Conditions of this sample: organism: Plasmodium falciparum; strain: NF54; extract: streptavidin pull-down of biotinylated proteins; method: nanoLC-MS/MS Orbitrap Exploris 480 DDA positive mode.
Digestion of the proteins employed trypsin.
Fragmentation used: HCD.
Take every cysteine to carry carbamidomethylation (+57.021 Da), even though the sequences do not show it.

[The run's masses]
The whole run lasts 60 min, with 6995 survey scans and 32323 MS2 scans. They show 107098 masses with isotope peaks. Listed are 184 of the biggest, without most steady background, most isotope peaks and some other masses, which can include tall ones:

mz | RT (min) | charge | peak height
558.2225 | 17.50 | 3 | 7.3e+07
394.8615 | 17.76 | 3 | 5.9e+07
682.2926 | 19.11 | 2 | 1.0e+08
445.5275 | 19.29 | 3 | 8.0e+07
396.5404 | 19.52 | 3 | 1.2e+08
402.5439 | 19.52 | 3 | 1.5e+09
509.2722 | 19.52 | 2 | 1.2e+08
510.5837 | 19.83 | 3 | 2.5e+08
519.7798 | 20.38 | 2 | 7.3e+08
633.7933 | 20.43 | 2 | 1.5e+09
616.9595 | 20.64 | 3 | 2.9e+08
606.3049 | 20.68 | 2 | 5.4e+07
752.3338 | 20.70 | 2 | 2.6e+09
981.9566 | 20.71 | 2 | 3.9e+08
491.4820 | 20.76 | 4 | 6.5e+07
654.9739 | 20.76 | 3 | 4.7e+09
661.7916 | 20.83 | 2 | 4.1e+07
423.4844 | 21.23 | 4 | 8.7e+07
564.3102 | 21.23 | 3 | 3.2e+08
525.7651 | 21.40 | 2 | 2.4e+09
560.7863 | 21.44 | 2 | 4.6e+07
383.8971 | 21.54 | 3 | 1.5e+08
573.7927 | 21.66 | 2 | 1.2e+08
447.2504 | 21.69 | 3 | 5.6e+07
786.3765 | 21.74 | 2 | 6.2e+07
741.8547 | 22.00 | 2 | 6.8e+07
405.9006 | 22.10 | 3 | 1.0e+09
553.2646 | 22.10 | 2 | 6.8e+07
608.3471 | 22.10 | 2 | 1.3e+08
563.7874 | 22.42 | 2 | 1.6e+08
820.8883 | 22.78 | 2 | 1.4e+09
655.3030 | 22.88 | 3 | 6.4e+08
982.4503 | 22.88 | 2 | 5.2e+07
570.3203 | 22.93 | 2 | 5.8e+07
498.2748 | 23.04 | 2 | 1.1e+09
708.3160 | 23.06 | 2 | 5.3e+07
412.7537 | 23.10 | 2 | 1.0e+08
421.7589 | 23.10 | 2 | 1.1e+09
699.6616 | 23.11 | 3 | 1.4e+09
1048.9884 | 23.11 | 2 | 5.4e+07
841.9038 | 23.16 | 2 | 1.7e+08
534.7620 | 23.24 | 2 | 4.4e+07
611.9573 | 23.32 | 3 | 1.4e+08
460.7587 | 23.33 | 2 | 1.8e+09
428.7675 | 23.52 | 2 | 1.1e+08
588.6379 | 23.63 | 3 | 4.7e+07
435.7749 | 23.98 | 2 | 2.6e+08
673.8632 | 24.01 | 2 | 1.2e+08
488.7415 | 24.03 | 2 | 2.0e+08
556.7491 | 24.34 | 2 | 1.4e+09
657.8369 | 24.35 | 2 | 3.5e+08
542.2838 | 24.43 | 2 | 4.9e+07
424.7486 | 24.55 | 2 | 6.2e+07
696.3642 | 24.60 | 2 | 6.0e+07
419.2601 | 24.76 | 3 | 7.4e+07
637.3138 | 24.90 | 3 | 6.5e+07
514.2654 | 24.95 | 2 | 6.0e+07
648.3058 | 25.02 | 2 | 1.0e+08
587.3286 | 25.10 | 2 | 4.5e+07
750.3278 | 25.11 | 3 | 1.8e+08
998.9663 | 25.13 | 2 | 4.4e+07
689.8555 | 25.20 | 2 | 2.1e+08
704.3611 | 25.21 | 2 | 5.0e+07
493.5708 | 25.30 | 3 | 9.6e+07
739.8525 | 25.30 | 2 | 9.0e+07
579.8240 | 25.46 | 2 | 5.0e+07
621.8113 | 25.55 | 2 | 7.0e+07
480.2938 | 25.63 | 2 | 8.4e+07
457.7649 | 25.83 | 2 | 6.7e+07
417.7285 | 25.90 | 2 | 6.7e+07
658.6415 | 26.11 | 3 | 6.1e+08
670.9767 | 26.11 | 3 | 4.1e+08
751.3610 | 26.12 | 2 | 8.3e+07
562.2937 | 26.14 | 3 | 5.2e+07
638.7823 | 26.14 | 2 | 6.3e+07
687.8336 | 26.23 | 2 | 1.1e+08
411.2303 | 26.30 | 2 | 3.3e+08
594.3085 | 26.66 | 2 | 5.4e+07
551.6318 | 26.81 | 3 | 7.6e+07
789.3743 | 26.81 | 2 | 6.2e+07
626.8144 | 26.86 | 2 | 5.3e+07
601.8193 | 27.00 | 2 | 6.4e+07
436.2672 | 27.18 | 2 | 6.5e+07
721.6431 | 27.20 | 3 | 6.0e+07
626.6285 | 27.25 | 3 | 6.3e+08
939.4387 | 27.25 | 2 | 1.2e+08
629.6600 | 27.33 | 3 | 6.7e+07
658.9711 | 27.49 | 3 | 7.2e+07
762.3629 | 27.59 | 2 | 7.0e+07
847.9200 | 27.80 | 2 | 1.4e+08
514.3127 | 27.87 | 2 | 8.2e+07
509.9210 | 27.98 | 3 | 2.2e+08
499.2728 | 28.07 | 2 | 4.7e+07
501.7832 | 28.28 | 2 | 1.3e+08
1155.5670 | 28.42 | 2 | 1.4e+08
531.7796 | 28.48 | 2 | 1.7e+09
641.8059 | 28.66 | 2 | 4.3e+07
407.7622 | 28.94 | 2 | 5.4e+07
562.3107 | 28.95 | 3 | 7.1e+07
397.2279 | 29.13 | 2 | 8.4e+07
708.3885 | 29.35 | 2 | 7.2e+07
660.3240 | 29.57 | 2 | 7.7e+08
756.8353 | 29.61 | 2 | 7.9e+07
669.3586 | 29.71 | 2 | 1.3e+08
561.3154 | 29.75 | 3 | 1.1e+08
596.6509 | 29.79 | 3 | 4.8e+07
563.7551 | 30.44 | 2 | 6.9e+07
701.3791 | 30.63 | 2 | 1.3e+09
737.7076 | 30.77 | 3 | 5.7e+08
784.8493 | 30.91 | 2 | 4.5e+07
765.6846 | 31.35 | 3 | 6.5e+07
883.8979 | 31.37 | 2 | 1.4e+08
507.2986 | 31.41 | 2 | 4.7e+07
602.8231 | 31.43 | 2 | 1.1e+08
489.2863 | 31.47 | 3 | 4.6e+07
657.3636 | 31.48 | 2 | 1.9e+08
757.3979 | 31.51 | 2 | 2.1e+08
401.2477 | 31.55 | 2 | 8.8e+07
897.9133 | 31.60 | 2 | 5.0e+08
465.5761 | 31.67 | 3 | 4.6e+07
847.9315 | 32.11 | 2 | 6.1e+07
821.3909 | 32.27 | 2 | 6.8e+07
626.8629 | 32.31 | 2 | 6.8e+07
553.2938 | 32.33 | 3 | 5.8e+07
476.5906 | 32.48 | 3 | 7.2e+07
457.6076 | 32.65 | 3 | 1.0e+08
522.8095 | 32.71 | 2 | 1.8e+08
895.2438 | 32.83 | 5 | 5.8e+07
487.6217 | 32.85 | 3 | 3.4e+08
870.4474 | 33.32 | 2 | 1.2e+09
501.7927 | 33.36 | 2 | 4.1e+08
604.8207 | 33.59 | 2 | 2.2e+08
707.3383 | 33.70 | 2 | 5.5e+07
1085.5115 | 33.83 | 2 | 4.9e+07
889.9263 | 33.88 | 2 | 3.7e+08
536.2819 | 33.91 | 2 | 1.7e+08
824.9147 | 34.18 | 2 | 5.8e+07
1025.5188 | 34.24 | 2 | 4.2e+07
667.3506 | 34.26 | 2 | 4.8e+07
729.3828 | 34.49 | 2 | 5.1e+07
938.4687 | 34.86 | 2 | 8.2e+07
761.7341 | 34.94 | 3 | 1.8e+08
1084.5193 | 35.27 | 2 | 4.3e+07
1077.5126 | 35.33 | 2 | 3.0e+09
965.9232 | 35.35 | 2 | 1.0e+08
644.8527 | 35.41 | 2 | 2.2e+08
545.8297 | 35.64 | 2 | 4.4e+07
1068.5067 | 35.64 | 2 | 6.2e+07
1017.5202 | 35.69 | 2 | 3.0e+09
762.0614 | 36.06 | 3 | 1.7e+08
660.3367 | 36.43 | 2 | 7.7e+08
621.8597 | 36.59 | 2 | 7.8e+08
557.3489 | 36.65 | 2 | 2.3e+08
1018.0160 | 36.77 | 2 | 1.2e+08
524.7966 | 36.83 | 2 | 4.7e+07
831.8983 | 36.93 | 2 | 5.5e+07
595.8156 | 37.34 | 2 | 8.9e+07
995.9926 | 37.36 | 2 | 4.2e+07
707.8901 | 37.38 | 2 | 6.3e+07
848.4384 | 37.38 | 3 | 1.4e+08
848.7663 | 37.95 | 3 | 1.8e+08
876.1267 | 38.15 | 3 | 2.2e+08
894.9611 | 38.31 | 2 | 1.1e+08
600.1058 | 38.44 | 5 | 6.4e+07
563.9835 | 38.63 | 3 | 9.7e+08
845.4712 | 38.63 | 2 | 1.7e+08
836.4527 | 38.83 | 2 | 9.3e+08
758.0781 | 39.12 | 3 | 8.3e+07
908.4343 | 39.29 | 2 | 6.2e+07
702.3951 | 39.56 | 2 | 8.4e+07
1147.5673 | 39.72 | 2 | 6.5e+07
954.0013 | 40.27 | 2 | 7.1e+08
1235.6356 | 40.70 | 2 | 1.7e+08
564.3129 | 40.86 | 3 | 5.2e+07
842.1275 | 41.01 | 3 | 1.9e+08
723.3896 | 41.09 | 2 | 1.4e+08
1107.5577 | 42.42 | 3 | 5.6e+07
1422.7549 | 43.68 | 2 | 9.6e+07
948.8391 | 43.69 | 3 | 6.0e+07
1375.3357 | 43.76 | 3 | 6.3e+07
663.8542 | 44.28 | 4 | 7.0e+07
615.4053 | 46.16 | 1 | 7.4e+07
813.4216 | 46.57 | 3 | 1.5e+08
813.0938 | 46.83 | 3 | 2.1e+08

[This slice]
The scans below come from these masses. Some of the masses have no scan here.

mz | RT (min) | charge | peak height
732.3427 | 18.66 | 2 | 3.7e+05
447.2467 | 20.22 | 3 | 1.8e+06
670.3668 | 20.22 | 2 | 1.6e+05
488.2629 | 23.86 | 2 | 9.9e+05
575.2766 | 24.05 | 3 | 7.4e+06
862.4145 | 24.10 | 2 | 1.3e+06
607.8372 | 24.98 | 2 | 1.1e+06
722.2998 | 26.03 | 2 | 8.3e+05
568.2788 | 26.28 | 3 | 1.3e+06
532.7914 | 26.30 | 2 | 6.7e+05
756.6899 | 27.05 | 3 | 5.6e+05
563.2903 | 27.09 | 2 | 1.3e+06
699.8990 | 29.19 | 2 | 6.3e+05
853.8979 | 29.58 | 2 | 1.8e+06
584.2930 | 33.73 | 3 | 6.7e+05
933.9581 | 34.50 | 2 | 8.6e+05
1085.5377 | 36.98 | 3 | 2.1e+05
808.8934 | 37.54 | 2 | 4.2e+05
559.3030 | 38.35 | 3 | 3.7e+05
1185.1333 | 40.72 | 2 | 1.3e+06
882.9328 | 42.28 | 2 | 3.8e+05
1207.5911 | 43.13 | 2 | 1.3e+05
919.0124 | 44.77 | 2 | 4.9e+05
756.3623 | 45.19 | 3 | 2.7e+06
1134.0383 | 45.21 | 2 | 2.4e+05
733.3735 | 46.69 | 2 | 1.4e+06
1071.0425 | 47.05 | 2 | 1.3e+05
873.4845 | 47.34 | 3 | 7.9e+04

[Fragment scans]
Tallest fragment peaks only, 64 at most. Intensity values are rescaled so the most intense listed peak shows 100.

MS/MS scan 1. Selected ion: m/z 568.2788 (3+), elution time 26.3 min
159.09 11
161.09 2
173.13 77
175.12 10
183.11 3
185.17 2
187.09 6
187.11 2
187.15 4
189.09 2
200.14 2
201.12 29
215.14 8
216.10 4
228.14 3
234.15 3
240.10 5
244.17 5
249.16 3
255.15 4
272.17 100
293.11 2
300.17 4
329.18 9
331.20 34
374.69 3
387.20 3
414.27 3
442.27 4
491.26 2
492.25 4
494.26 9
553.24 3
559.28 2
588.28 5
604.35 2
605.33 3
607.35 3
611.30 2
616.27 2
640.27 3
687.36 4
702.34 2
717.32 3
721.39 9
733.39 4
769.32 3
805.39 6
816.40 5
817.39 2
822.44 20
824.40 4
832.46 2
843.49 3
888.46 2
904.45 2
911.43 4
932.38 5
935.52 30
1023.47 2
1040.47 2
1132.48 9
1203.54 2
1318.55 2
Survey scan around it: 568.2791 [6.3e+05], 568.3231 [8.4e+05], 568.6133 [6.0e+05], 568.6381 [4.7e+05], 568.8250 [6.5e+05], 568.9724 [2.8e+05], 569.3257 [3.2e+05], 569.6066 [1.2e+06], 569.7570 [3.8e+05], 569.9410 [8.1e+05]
Potential peptides:
#1 IWSIYESHVSNDPR [99%]
Assignments:
175.12: y1+
272.17: y2+
588.28: y5+
824.40: y7+
911.43: y8+
1040.47: y9+
1203.54: y10+
702.34: y12++
300.17: b2+
387.20: b3+
255.15: y2-NH3+
1023.47: y9-NH3+
159.09: immonium W
Probably mixed in: TVITNLYPSK, 2+, precursor 568.32. Ions: b2+ 201.12, y2+ 234.15, y3+ 331.20, y4+ 494.26, y5+ 607.35, y6+ 721.39, y7+ 822.44, y8+ 935.52

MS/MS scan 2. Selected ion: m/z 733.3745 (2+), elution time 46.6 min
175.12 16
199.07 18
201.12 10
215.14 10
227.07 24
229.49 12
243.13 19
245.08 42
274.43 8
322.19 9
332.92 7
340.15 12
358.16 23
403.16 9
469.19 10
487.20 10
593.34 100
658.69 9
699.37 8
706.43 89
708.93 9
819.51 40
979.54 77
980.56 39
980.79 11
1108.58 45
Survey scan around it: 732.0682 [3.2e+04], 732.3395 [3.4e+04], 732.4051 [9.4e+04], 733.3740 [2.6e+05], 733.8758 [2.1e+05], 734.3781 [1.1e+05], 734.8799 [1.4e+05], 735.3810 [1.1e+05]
Potential peptides:
#1 EDLECLIGTLFR [99%]
Assignments:
175.12: y1+
322.19: y2+
593.34: y5+
706.43: y6+
819.51: y7+
979.54: y8+
1108.58: y9+
245.08: b2+
358.16: b3+
227.07: b2-H2O+
340.15: b3-H2O+
469.19: b4-H2O+
215.14: TL internal
243.13: LE internal
403.16: LEC internal

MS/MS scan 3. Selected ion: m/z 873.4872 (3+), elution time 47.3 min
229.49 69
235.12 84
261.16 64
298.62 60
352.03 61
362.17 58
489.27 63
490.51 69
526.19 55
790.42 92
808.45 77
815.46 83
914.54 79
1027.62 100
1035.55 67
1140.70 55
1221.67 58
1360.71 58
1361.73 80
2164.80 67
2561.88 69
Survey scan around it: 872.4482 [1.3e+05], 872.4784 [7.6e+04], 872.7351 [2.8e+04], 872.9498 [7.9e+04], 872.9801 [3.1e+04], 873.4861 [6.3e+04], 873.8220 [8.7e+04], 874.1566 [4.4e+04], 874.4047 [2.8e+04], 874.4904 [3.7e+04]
Potential peptides:
#1 HPYISPLINNNTNILVNVLNDLK [90%]
Assignments:
489.27: y4+
815.46: y7+
914.54: y8+
1027.62: y9+
1140.70: y10+
235.12: b2+
808.45: b7+
1035.55: b9+
790.42: b7-H2O+

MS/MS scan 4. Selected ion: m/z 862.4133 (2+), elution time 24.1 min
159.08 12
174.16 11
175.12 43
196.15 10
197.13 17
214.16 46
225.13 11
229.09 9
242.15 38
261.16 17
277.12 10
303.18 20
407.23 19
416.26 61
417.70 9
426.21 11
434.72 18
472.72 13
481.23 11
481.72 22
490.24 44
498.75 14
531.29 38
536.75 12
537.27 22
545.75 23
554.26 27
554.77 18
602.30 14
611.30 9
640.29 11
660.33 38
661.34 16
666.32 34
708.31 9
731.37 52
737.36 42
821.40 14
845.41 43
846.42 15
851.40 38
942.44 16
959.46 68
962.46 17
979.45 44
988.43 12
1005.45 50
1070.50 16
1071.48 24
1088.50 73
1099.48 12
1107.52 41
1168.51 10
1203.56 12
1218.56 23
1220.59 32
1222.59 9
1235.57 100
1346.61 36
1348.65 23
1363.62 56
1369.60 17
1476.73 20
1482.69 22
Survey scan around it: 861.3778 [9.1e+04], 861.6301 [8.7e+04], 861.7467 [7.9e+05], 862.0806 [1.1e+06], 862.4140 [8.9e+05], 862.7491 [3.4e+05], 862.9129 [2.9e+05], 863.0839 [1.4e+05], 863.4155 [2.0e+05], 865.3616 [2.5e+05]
Potential peptides:
#1 QILSNYPHMSYENK [90%]
Assignments:
261.16: y2+
640.29: y5+
1005.45: y8+
1168.51: y9+
1369.60: y11+
1482.69: y12+
242.15: b2+
988.43: y8-NH3+
225.13: b2-NH3+
214.16: a2+
Probably mixed in: GTQLHEANQQLQFENNAEDLQR, 3+, precursor 861.75. Ions: b2+ 159.08, y1+ 175.12, y2+ 303.18, y3+ 416.26, y4+ 531.29, b6+ 666.32, y6+ 731.37, b7+ 737.36, b8+ 851.40, y8+ 959.46, y9+ 1088.50, b10+ 1107.52, y10+ 1235.57, y11+ 1363.62

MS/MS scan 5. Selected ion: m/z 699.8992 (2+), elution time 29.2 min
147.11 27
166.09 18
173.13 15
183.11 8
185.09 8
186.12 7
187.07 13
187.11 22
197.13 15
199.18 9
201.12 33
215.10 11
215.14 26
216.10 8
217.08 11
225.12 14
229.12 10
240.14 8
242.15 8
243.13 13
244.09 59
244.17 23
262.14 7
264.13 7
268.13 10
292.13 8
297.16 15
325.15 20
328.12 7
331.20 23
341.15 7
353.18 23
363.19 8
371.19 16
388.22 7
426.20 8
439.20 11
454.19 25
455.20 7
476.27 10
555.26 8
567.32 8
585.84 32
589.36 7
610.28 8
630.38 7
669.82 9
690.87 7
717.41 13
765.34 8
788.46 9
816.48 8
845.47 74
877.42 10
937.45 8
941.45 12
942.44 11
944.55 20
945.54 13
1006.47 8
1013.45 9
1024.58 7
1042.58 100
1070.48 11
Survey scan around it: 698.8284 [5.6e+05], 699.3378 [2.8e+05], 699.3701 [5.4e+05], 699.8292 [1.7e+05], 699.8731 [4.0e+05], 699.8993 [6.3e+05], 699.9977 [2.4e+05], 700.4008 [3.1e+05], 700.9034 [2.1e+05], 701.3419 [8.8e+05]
Potential peptides:
#1 DIKPENILLTDK [99%]
Assignments:
147.11: y1+
262.14: y2+
363.19: y3+
476.27: y4+
589.36: y5+
816.48: y7+
945.54: y8+
1042.58: y9+
585.84: y10++
229.12: b2+
1024.58: y9-H2O+
201.12: a2+
341.15: PEN internal
567.32: PENIL internal

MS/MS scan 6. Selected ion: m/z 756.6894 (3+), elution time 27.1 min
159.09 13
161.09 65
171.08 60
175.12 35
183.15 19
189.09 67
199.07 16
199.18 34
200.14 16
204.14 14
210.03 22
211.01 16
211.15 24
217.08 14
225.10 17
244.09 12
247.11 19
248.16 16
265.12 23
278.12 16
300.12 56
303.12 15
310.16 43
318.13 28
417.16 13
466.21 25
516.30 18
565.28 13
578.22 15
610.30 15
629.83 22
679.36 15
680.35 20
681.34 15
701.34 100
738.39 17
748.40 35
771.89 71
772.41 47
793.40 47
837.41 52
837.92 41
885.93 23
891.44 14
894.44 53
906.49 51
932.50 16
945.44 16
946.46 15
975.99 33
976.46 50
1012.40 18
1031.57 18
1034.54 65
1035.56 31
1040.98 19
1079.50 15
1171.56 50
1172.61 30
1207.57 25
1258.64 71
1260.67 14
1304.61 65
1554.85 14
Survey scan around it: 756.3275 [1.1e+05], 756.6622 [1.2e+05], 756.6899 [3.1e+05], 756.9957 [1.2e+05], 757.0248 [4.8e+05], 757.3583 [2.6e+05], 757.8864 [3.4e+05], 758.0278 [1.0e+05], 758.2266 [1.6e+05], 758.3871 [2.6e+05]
Potential peptides:
#1 TSEYNMGNISHQLNYNNIR [99%]
Assignments:
175.12: y1+
516.30: y4+
679.36: y5+
793.40: y6+
906.49: y7+
1034.54: y8+
1258.64: y10+
629.83: y10++
771.89: y13++
894.44: y15++
189.09: b2+
318.13: b3+
885.93: y15-NH3++
171.08: b2-H2O+
300.12: b3-H2O+
578.22: b5-NH3+
161.09: a2+
199.07: SE-H2O internal
217.08: SE internal
225.10: SH internal
278.12: YN internal
303.12: NMG internal
417.16: NMGN internal

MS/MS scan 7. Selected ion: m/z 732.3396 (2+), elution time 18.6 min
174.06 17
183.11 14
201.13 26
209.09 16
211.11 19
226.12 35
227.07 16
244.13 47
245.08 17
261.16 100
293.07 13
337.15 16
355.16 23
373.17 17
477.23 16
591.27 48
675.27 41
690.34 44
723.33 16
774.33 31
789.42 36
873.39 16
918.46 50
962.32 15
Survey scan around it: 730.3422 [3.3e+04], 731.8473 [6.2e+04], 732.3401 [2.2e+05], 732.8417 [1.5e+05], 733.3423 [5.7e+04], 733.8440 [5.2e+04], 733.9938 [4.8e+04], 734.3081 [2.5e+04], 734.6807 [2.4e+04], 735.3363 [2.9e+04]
Potential peptides:
#1 (+42.01)-MEDKEVVNSENK [99%]
Assignments:
261.16: y2+
477.23: y4+
591.27: y5+
690.34: y6+
789.42: y7+
918.46: y8+
174.06: b1+
675.27: b5+
774.33: b6+
873.39: b7+
244.13: y2-NH3+
373.17: y3-NH3+
723.33: p-H2O++
227.07: ED-H2O internal
245.08: ED internal

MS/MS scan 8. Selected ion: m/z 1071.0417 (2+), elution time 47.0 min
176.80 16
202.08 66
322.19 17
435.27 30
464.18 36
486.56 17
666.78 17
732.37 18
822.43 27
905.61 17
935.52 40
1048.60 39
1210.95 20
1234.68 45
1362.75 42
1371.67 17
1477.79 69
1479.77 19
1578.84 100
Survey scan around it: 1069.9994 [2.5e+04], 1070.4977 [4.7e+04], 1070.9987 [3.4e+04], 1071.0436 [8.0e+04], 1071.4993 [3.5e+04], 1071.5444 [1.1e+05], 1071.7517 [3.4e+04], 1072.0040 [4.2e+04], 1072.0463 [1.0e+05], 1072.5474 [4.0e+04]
Potential peptides:
#1 SNFDVTN(+0.98)GASVLLCNILFR [90%]
Assignments:
322.19: y2+
435.27: y3+
822.43: y6+
935.52: y7+
1048.60: y8+
1362.75: y12+
1477.79: y13+
1578.84: y14+
202.08: b2+
464.18: b4+

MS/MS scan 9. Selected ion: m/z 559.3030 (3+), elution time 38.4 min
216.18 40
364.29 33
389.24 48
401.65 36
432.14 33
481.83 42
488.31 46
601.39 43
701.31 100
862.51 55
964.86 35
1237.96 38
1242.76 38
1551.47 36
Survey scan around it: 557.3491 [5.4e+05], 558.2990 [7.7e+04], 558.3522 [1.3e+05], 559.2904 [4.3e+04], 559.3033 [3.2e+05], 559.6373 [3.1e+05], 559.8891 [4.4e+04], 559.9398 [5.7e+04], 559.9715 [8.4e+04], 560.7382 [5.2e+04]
Potential peptides:
#1 KDDENVLNFLVLEK [90%]
Assignments:
389.24: y3+
488.31: y4+
601.39: y5+
862.51: y7+
701.31: b6+

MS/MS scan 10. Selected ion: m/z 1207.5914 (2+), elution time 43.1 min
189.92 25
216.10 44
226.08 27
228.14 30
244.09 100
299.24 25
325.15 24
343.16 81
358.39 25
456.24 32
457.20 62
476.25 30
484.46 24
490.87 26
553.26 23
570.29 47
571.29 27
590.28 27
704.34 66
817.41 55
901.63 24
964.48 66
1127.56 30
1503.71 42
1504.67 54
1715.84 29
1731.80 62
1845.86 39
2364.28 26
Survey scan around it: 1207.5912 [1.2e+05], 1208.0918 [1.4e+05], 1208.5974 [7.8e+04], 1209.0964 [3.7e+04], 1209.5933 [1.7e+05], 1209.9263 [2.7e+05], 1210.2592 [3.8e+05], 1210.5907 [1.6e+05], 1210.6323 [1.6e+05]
Potential peptides:
#1 NEVNLLDINDFYFLNNTNNK [99%]
Assignments:
476.25: y4+
590.28: y5+
704.34: y6+
817.41: y7+
964.48: y8+
1127.56: y9+
1503.71: y12+
1731.80: y14+
244.09: b2+
343.16: b3+
457.20: b4+
570.29: b5+
226.08: b2-H2O+
325.15: b3-H2O+
553.26: b5-NH3+
216.10: a2+
228.14: NL internal
456.24: EVNL internal
571.29: FYFL internal

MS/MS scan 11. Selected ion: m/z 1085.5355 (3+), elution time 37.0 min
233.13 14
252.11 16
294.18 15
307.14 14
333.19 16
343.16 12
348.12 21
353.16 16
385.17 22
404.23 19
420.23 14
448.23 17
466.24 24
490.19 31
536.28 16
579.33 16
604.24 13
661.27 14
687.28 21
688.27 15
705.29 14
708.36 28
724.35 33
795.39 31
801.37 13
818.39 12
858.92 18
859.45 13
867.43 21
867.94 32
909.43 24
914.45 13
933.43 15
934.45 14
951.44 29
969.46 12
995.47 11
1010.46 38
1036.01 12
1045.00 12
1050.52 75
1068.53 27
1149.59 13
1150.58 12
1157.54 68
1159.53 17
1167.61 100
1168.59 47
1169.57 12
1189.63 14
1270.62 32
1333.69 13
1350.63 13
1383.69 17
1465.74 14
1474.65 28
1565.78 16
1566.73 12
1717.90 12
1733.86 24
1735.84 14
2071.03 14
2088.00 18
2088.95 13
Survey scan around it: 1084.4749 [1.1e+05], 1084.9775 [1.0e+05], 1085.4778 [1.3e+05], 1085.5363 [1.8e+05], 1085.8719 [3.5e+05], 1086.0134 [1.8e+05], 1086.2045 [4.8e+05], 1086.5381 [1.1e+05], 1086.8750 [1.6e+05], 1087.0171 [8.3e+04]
Potential peptides:
#1 NHTIIESSSVVPYNDNTLLFTNAGMNQFK [99%]
Assignments:
294.18: y2+
536.28: y4+
724.35: y6+
909.43: y8+
1010.46: y9+
1157.54: y10+
1270.62: y11+
1383.69: y12+
914.45: y16++
2088.00: y18+
252.11: b2+
353.16: b3+
466.24: b4+
579.33: b5+
708.36: b6+
795.39: b7+
969.46: b9+
1068.53: b10+
1167.61: b11+
404.23: y3-H2O+
448.23: b4-H2O+
951.44: b9-H2O+
1050.52: b10-H2O+
1149.59: b11-H2O+
1150.58: b11-NH3+
490.19: PYND internal
705.29: PYNDNT internal

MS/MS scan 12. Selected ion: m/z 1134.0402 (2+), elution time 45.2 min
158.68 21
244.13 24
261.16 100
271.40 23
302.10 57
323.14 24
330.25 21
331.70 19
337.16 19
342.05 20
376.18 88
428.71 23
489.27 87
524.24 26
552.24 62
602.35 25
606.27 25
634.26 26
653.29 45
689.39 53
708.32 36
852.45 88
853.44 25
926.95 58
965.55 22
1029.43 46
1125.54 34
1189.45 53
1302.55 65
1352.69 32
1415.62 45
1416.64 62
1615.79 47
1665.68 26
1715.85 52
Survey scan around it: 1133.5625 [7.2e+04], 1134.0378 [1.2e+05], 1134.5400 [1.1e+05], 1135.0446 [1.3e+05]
Potential peptides:
#1 DEGLHTDFNCLIYSLLDNK [99%]
Assignments:
261.16: y2+
376.18: y3+
489.27: y4+
602.35: y5+
689.39: y6+
852.45: y7+
965.55: y8+
1352.69: y11+
1715.85: y14+
926.95: y15++
302.10: b3+
552.24: b5+
653.29: b6+
1029.43: b9+
1189.45: b10+
1302.55: b11+
1415.62: b12+
708.32: b12++
244.13: y2-NH3+
1125.54: p-NH3++

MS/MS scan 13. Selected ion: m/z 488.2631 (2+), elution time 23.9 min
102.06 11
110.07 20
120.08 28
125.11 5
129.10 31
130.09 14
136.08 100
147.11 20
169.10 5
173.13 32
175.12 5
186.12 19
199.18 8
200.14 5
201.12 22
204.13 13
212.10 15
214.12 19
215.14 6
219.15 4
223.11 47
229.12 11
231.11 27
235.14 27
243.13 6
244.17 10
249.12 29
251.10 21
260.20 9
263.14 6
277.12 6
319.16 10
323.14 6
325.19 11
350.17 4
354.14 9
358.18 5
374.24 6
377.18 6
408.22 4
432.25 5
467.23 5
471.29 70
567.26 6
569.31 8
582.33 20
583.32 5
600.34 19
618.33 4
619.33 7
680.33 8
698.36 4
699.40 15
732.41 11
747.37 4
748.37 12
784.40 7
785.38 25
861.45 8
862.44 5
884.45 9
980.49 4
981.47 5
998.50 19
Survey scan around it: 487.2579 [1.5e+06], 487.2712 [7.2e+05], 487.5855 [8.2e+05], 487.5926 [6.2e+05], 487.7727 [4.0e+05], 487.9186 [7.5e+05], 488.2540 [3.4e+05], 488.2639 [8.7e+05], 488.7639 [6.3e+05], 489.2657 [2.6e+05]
Potential peptides:
#1 EFVEPNIK [99%]
Assignments:
147.11: y1+
260.20: y2+
374.24: y3+
471.29: y4+
600.34: y5+
699.40: y6+
277.12: b2+
129.10: y1-H2O+
130.09: y1-NH3+
358.18: b3-H2O+
102.06: a1+
249.12: a2+
325.19: PNI internal
120.08: immonium F

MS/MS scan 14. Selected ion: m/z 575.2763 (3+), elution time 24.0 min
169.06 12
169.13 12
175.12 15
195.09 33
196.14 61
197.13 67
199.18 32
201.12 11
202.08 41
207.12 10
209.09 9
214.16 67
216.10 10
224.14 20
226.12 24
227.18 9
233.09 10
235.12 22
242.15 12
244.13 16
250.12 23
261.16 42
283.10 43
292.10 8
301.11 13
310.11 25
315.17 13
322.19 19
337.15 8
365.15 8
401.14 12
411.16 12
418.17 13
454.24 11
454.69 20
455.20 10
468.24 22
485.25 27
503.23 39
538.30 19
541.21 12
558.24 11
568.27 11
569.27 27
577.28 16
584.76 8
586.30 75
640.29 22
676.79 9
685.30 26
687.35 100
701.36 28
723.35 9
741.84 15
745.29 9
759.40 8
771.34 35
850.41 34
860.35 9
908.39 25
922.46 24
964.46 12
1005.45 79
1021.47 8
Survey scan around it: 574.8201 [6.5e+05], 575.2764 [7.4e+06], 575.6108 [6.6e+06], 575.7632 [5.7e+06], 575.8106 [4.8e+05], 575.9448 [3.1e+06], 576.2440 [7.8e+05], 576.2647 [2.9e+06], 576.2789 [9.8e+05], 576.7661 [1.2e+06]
Same neutral mass as scan 4, in a different charge state and at about the same time. Recurring here: that scan's b2+, y2+, y5+ and y8+.
Potential peptides:
#1 QILSNYPHMSYENK [99%]
Assignments:
261.16: y2+
640.29: y5+
771.34: y6+
908.39: y7+
1005.45: y8+
503.23: y8++
584.76: y9++
685.30: y11++
741.84: y12++
242.15: b2+
244.13: y2-NH3+
676.79: y11-NH3++
224.14: b2-H2O+
538.30: b5-H2O+
701.36: b6-H2O+
468.24: b8-H2O++
577.28: b10-H2O++
214.16: a2+
569.27: p-H2O+++
315.17: LSN internal
365.15: SNY internal
745.29: PHMSYE internal
Probably mixed in: EGNYTTYFR, 2+, precursor 575.76. Ions: y1+ 175.12, b3+ 301.11, y2+ 322.19, y3+ 485.25, y4+ 586.30, y5+ 687.35, y6+ 850.41, y7+ 964.46, y8+ 1021.47

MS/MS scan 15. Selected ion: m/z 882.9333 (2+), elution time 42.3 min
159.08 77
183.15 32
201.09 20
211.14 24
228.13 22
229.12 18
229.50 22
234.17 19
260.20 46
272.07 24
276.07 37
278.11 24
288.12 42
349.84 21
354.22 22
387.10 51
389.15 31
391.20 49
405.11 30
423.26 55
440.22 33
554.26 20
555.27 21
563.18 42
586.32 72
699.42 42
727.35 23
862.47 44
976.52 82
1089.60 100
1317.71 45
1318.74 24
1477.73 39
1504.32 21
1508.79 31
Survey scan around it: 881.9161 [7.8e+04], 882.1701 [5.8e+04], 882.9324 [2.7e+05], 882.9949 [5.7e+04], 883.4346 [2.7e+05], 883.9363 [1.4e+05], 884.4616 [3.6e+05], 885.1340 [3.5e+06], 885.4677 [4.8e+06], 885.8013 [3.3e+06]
Potential peptides:
#1 SAECDIINYLYYLK [99%]
Assignments:
260.20: y2+
423.26: y3+
586.32: y4+
699.42: y5+
862.47: y6+
976.52: y7+
1089.60: y8+
1317.71: y10+
1477.73: y11+
159.08: b2+
288.12: b3+
563.18: b5+
201.09: AE internal
228.13: IN internal
229.12: DI internal
276.07: CD internal
278.11: NY internal
387.10: ECD-H2O internal
389.15: CDI internal
391.20: INY internal
405.11: ECD internal
440.22: YLY internal
554.26: NYLY internal

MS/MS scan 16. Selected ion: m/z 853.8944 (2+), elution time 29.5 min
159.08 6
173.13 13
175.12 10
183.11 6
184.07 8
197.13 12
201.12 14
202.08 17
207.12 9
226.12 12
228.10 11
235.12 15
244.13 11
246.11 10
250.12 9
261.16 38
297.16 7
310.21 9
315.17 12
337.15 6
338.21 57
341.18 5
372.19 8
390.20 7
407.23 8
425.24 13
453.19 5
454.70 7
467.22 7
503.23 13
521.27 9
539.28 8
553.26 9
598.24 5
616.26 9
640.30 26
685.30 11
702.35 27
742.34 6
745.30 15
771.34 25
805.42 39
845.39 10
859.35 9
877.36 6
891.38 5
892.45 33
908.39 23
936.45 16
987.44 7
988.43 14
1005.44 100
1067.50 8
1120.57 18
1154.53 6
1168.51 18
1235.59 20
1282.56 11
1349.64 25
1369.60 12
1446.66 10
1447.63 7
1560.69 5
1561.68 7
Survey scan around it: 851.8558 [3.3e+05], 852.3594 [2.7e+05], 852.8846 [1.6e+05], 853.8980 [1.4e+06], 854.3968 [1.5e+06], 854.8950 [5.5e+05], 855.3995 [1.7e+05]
Relative to scan 14, the neutral mass is about 17.03 Da lighter. The peaks in common include scan 14's y2+, y5+, y6+, y7+, y8+, y8++ and y11++.
Potential peptides:
#1 (-17.03)-QILSNYPHMSYENK [99%]
Assignments:
261.16: y2+
390.20: y3+
553.26: y4+
640.30: y5+
771.34: y6+
908.39: y7+
454.70: y7++
1005.44: y8+
503.23: y8++
1168.51: y9+
1282.56: y10+
1369.60: y11+
685.30: y11++
338.21: b3+
425.24: b4+
539.28: b5+
702.35: b6+
936.45: b8+
1067.50: b9+
1154.53: b10+
1446.66: b12+
1560.69: b13+
244.13: y2-NH3+
372.19: y3-H2O+
891.38: y7-NH3+
987.44: y8-H2O+
988.43: y8-NH3+
407.23: b4-H2O+
521.27: b5-H2O+
197.13: a2+
310.21: a3+
845.39: p-NH3++
173.13: LS-CO internal
183.11: LS-H2O internal
184.07: SN-H2O internal
201.12: LS internal
202.08: SN internal
207.12: PH-CO internal
235.12: PH internal
297.16: LSN-H2O internal
315.17: LSN internal
453.19: PHMS internal
616.26: PHMSY internal
745.30: PHMSYE internal
1561.68: b13+ M+1

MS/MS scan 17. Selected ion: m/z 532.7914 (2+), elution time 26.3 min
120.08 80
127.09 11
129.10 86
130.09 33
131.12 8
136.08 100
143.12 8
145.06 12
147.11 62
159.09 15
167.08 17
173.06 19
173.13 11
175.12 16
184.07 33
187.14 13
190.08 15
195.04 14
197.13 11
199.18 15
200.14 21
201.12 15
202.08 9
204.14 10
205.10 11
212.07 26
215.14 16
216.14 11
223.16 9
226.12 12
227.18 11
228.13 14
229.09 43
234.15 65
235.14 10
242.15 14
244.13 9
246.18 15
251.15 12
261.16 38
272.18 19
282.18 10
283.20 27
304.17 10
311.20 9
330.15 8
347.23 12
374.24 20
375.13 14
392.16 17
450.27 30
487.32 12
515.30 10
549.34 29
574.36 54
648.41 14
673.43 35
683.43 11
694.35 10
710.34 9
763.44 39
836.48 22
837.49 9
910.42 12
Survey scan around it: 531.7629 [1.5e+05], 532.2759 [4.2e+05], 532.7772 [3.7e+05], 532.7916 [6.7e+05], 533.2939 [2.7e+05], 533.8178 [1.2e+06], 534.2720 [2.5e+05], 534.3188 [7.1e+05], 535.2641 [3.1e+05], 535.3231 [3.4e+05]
Potential peptides:
#1 NNYVSLLNK [99%]
Assignments:
147.11: y1+
261.16: y2+
374.24: y3+
487.32: y4+
574.36: y5+
673.43: y6+
836.48: y7+
229.09: b2+
392.16: b3+
129.10: y1-H2O+
130.09: y1-NH3+
244.13: y2-NH3+
212.07: b2-NH3+
375.13: b3-NH3+
136.08: immonium Y

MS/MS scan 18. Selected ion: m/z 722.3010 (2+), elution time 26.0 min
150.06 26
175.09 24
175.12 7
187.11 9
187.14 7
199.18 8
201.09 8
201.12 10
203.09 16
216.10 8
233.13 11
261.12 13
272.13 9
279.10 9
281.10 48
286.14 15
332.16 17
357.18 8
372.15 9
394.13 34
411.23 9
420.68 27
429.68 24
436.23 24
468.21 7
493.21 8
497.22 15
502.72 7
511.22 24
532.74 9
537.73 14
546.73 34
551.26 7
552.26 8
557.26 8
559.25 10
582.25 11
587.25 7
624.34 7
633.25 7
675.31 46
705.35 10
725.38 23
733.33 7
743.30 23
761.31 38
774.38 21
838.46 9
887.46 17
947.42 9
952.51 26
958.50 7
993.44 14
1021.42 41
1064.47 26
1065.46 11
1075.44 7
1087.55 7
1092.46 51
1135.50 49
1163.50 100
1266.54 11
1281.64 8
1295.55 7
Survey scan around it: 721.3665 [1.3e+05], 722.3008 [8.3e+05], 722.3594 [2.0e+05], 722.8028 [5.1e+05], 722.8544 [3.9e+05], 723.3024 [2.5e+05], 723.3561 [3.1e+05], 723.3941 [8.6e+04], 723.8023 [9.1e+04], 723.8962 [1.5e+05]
Potential peptides:
#1 ADRDESSPYAAMM [99%]
Assignments:
150.06: y1+
281.10: y2+
587.25: b5+
761.31: b7+
429.68: b8++
1021.42: b9+
511.22: b9++
1092.46: b10+
546.73: b10++
1163.50: b11+
582.25: b11++
743.30: b7-H2O+
372.15: b7-H2O++
420.68: b8-H2O++
1075.44: b10-NH3+
537.73: b10-H2O++
1064.47: a10+
1135.50: a11+
175.09: AM-CO internal
203.09: AM internal
233.13: PY-CO internal
261.12: PY internal
272.13: SSP internal
332.16: PYA internal

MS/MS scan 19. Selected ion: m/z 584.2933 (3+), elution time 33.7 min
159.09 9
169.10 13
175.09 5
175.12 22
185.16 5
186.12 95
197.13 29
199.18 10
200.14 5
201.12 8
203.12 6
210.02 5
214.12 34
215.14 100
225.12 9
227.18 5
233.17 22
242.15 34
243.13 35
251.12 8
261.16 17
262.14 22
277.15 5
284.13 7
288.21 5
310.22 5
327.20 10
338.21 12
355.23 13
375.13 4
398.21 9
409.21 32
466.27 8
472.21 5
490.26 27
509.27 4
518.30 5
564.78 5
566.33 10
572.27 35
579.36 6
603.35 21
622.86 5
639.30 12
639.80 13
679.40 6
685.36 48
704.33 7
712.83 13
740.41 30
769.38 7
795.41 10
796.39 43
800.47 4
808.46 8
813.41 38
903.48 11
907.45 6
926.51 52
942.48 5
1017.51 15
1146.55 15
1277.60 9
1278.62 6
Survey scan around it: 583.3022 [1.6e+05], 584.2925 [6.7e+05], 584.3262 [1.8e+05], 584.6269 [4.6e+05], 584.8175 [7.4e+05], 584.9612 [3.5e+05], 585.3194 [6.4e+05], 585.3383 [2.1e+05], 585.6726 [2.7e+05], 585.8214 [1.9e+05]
Potential peptides:
#1 NVLFMENYHLSIDR [99%]
Assignments:
175.12: y1+
490.26: y4+
603.35: y5+
740.41: y6+
903.48: y7+
1017.51: y8+
509.27: y8++
1146.55: y9+
1277.60: y10+
639.30: y10++
712.83: y11++
769.38: y12++
214.12: b2+
327.20: b3+
564.78: y9-H2O++
704.33: y11-NH3++
186.12: a2+
375.13: MEN internal
639.80: y10++ M+1
Probably mixed in: EIIQLYFDK, 2+, precursor 584.82. Ions: b2+ 243.13, y2+ 262.14, y3+ 409.21, y4+ 572.27, y5+ 685.36, y6+ 813.41, y7+ 926.51

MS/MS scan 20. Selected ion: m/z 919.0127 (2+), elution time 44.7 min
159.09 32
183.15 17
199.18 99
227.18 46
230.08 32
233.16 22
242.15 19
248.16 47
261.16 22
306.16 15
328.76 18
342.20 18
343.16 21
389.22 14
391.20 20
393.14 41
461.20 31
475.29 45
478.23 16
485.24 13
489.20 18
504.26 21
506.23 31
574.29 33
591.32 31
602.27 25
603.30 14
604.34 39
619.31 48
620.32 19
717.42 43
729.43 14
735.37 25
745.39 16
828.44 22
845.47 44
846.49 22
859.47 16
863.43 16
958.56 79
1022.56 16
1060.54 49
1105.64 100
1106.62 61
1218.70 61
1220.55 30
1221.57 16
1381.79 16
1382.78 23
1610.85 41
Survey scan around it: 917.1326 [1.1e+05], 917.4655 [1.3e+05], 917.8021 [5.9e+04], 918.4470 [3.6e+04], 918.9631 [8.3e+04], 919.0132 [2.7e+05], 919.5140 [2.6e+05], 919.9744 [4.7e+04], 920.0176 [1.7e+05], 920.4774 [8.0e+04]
Potential peptides:
#1 IIDNYLFIQIENITK [99%]
Assignments:
248.16: y2+
475.29: y4+
604.34: y5+
717.42: y6+
845.47: y7+
958.56: y8+
1105.64: y9+
1218.70: y10+
1381.79: y11+
1610.85: y13+
227.18: b2+
342.20: b3+
619.31: b5+
828.44: y7-NH3+
602.27: b5-NH3+
199.18: a2+
591.32: a5+
230.08: DN internal
233.16: LF-CO internal
242.15: IQ internal
261.16: LF internal
343.16: IDN internal
389.22: FIQ internal
391.20: NYL internal
393.14: DNY internal
506.23: IDNY internal

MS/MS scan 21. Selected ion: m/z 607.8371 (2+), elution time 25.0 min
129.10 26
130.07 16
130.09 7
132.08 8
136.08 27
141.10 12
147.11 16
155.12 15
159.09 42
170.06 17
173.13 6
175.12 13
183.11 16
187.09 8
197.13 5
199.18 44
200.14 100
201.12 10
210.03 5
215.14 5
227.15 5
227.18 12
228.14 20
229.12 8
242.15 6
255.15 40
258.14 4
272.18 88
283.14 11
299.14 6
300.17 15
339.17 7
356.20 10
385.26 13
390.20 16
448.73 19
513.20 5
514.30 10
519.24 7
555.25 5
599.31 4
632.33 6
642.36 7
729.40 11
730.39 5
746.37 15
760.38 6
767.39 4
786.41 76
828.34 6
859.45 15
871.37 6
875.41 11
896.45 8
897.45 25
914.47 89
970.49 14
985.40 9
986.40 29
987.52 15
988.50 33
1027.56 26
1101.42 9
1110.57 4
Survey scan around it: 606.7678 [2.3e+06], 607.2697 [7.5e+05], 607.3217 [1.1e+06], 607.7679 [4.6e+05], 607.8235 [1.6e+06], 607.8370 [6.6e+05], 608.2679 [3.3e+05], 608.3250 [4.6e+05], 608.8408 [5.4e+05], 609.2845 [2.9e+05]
Potential peptides:
#1 IILDEQINEK [85%]
Assignments:
147.11: y1+
390.20: y3+
760.38: y6+
875.41: y7+
988.50: y8+
227.18: b2+
129.10: y1-H2O+
130.09: y1-NH3+
258.14: y2-H2O+
970.49: y8-H2O+
199.18: a2+
599.31: p-NH3++
Probably mixed in: WLQGSQELPR, 2+, precursor 607.32. Ions: y1+ 175.12, b2+ 300.17, y3+ 385.26, y4+ 514.30, y5+ 642.36, y7+ 786.41, y8+ 914.47, y9+ 1027.56

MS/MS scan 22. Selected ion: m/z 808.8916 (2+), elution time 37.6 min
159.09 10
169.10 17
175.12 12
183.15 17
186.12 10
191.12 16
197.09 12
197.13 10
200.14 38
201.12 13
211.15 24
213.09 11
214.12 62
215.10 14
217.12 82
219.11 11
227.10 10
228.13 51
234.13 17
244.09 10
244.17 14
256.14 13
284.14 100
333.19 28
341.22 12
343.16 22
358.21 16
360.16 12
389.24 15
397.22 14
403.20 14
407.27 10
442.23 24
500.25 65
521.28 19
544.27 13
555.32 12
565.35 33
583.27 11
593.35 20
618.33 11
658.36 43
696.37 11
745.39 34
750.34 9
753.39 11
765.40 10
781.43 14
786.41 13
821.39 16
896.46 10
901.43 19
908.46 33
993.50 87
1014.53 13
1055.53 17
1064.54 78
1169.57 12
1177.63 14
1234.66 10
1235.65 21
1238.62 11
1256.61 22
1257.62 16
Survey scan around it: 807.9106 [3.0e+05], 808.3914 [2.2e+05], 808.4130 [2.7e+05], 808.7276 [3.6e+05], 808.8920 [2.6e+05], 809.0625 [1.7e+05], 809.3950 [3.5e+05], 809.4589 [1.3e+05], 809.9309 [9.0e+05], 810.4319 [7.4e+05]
Potential peptides:
#1 VNFSNFYSPDIWK [99%]
Assignments:
333.19: y2+
658.36: y5+
745.39: y6+
908.46: y7+
1055.53: y8+
1169.57: y9+
1256.61: y10+
214.12: b2+
544.27: y4-NH3+
750.34: y12-H2O++
197.09: b2-NH3+
186.12: a2+
159.09: immonium W

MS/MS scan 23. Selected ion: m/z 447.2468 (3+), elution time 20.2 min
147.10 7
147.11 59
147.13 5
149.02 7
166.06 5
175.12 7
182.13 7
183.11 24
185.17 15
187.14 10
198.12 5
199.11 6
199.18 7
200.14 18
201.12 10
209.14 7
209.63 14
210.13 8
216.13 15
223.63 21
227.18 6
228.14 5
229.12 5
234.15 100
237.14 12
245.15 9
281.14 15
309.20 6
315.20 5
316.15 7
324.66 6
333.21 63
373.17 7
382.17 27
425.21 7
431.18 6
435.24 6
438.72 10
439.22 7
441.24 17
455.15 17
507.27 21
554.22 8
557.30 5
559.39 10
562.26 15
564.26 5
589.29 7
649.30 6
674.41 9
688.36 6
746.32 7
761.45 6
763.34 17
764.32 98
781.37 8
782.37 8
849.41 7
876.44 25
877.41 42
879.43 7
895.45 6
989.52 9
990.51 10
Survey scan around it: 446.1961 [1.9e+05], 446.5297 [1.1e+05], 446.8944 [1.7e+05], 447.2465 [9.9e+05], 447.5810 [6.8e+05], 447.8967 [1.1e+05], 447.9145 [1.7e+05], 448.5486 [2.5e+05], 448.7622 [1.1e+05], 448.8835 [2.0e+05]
Potential peptides:
#1 QVVHDSDIIVSK [99%]
Assignments:
147.11: y1+
234.15: y2+
333.21: y3+
559.39: y5+
674.41: y6+
761.45: y7+
507.27: y9++
228.14: b2+
216.13: y2-H2O+
315.20: y3-H2O+
210.13: b2-H2O+
309.20: b3-H2O+
223.63: b4-H2O++
562.26: b5-NH3+
281.14: b5-H2O++
649.30: b6-NH3+
324.66: b6-H2O++
763.34: b7-H2O+
764.32: b7-NH3+
382.17: b7-H2O++
876.44: b8-H2O+
877.41: b8-NH3+
438.72: b8-H2O++
989.52: b9-H2O+
990.51: b9-NH3+
200.14: a2+
441.24: p-H2O+++
199.18: II-CO internal
201.12: DI-CO internal
209.14: VH-CO internal
227.18: II internal
229.12: DI internal
237.14: VH internal
316.15: SDI internal
431.18: DSDI internal
455.15: HDSD internal

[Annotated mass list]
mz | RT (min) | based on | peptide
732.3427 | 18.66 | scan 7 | (+42.01)-MEDKEVVNSENK
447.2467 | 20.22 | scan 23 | QVVHDSDIIVSK
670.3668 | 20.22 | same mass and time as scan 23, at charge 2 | QVVHDSDIIVSK
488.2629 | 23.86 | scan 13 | EFVEPNIK
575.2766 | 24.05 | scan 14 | QILSNYPHMSYENK
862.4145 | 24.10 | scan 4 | QILSNYPHMSYENK
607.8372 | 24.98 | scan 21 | IILDEQINEK
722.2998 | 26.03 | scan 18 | ADRDESSPYAAMM
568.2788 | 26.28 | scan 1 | IWSIYESHVSNDPR
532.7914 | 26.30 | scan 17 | NNYVSLLNK
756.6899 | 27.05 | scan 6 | TSEYNMGNISHQLNYNNIR
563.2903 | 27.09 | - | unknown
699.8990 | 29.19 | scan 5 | DIKPENILLTDK
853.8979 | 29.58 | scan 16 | (-17.03)-QILSNYPHMSYENK
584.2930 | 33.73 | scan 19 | NVLFMENYHLSIDR
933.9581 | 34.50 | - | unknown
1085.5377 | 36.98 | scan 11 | NHTIIESSSVVPYNDNTLLFTNAGMNQFK
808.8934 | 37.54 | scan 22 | VNFSNFYSPDIWK
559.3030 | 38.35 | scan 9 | KDDENVLNFLVLEK
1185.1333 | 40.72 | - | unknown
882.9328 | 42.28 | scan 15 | SAECDIINYLYYLK
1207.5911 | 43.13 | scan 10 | NEVNLLDINDFYFLNNTNNK
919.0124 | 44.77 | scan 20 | IIDNYLFIQIENITK
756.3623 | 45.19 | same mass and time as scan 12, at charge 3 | DEGLHTDFNCLIYSLLDNK
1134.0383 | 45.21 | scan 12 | DEGLHTDFNCLIYSLLDNK
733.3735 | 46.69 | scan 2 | EDLECLIGTLFR
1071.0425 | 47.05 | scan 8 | SNFDVTN(+0.98)GASVLLCNILFR
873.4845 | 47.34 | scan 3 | HPYISPLINNNTNILVNVLNDLK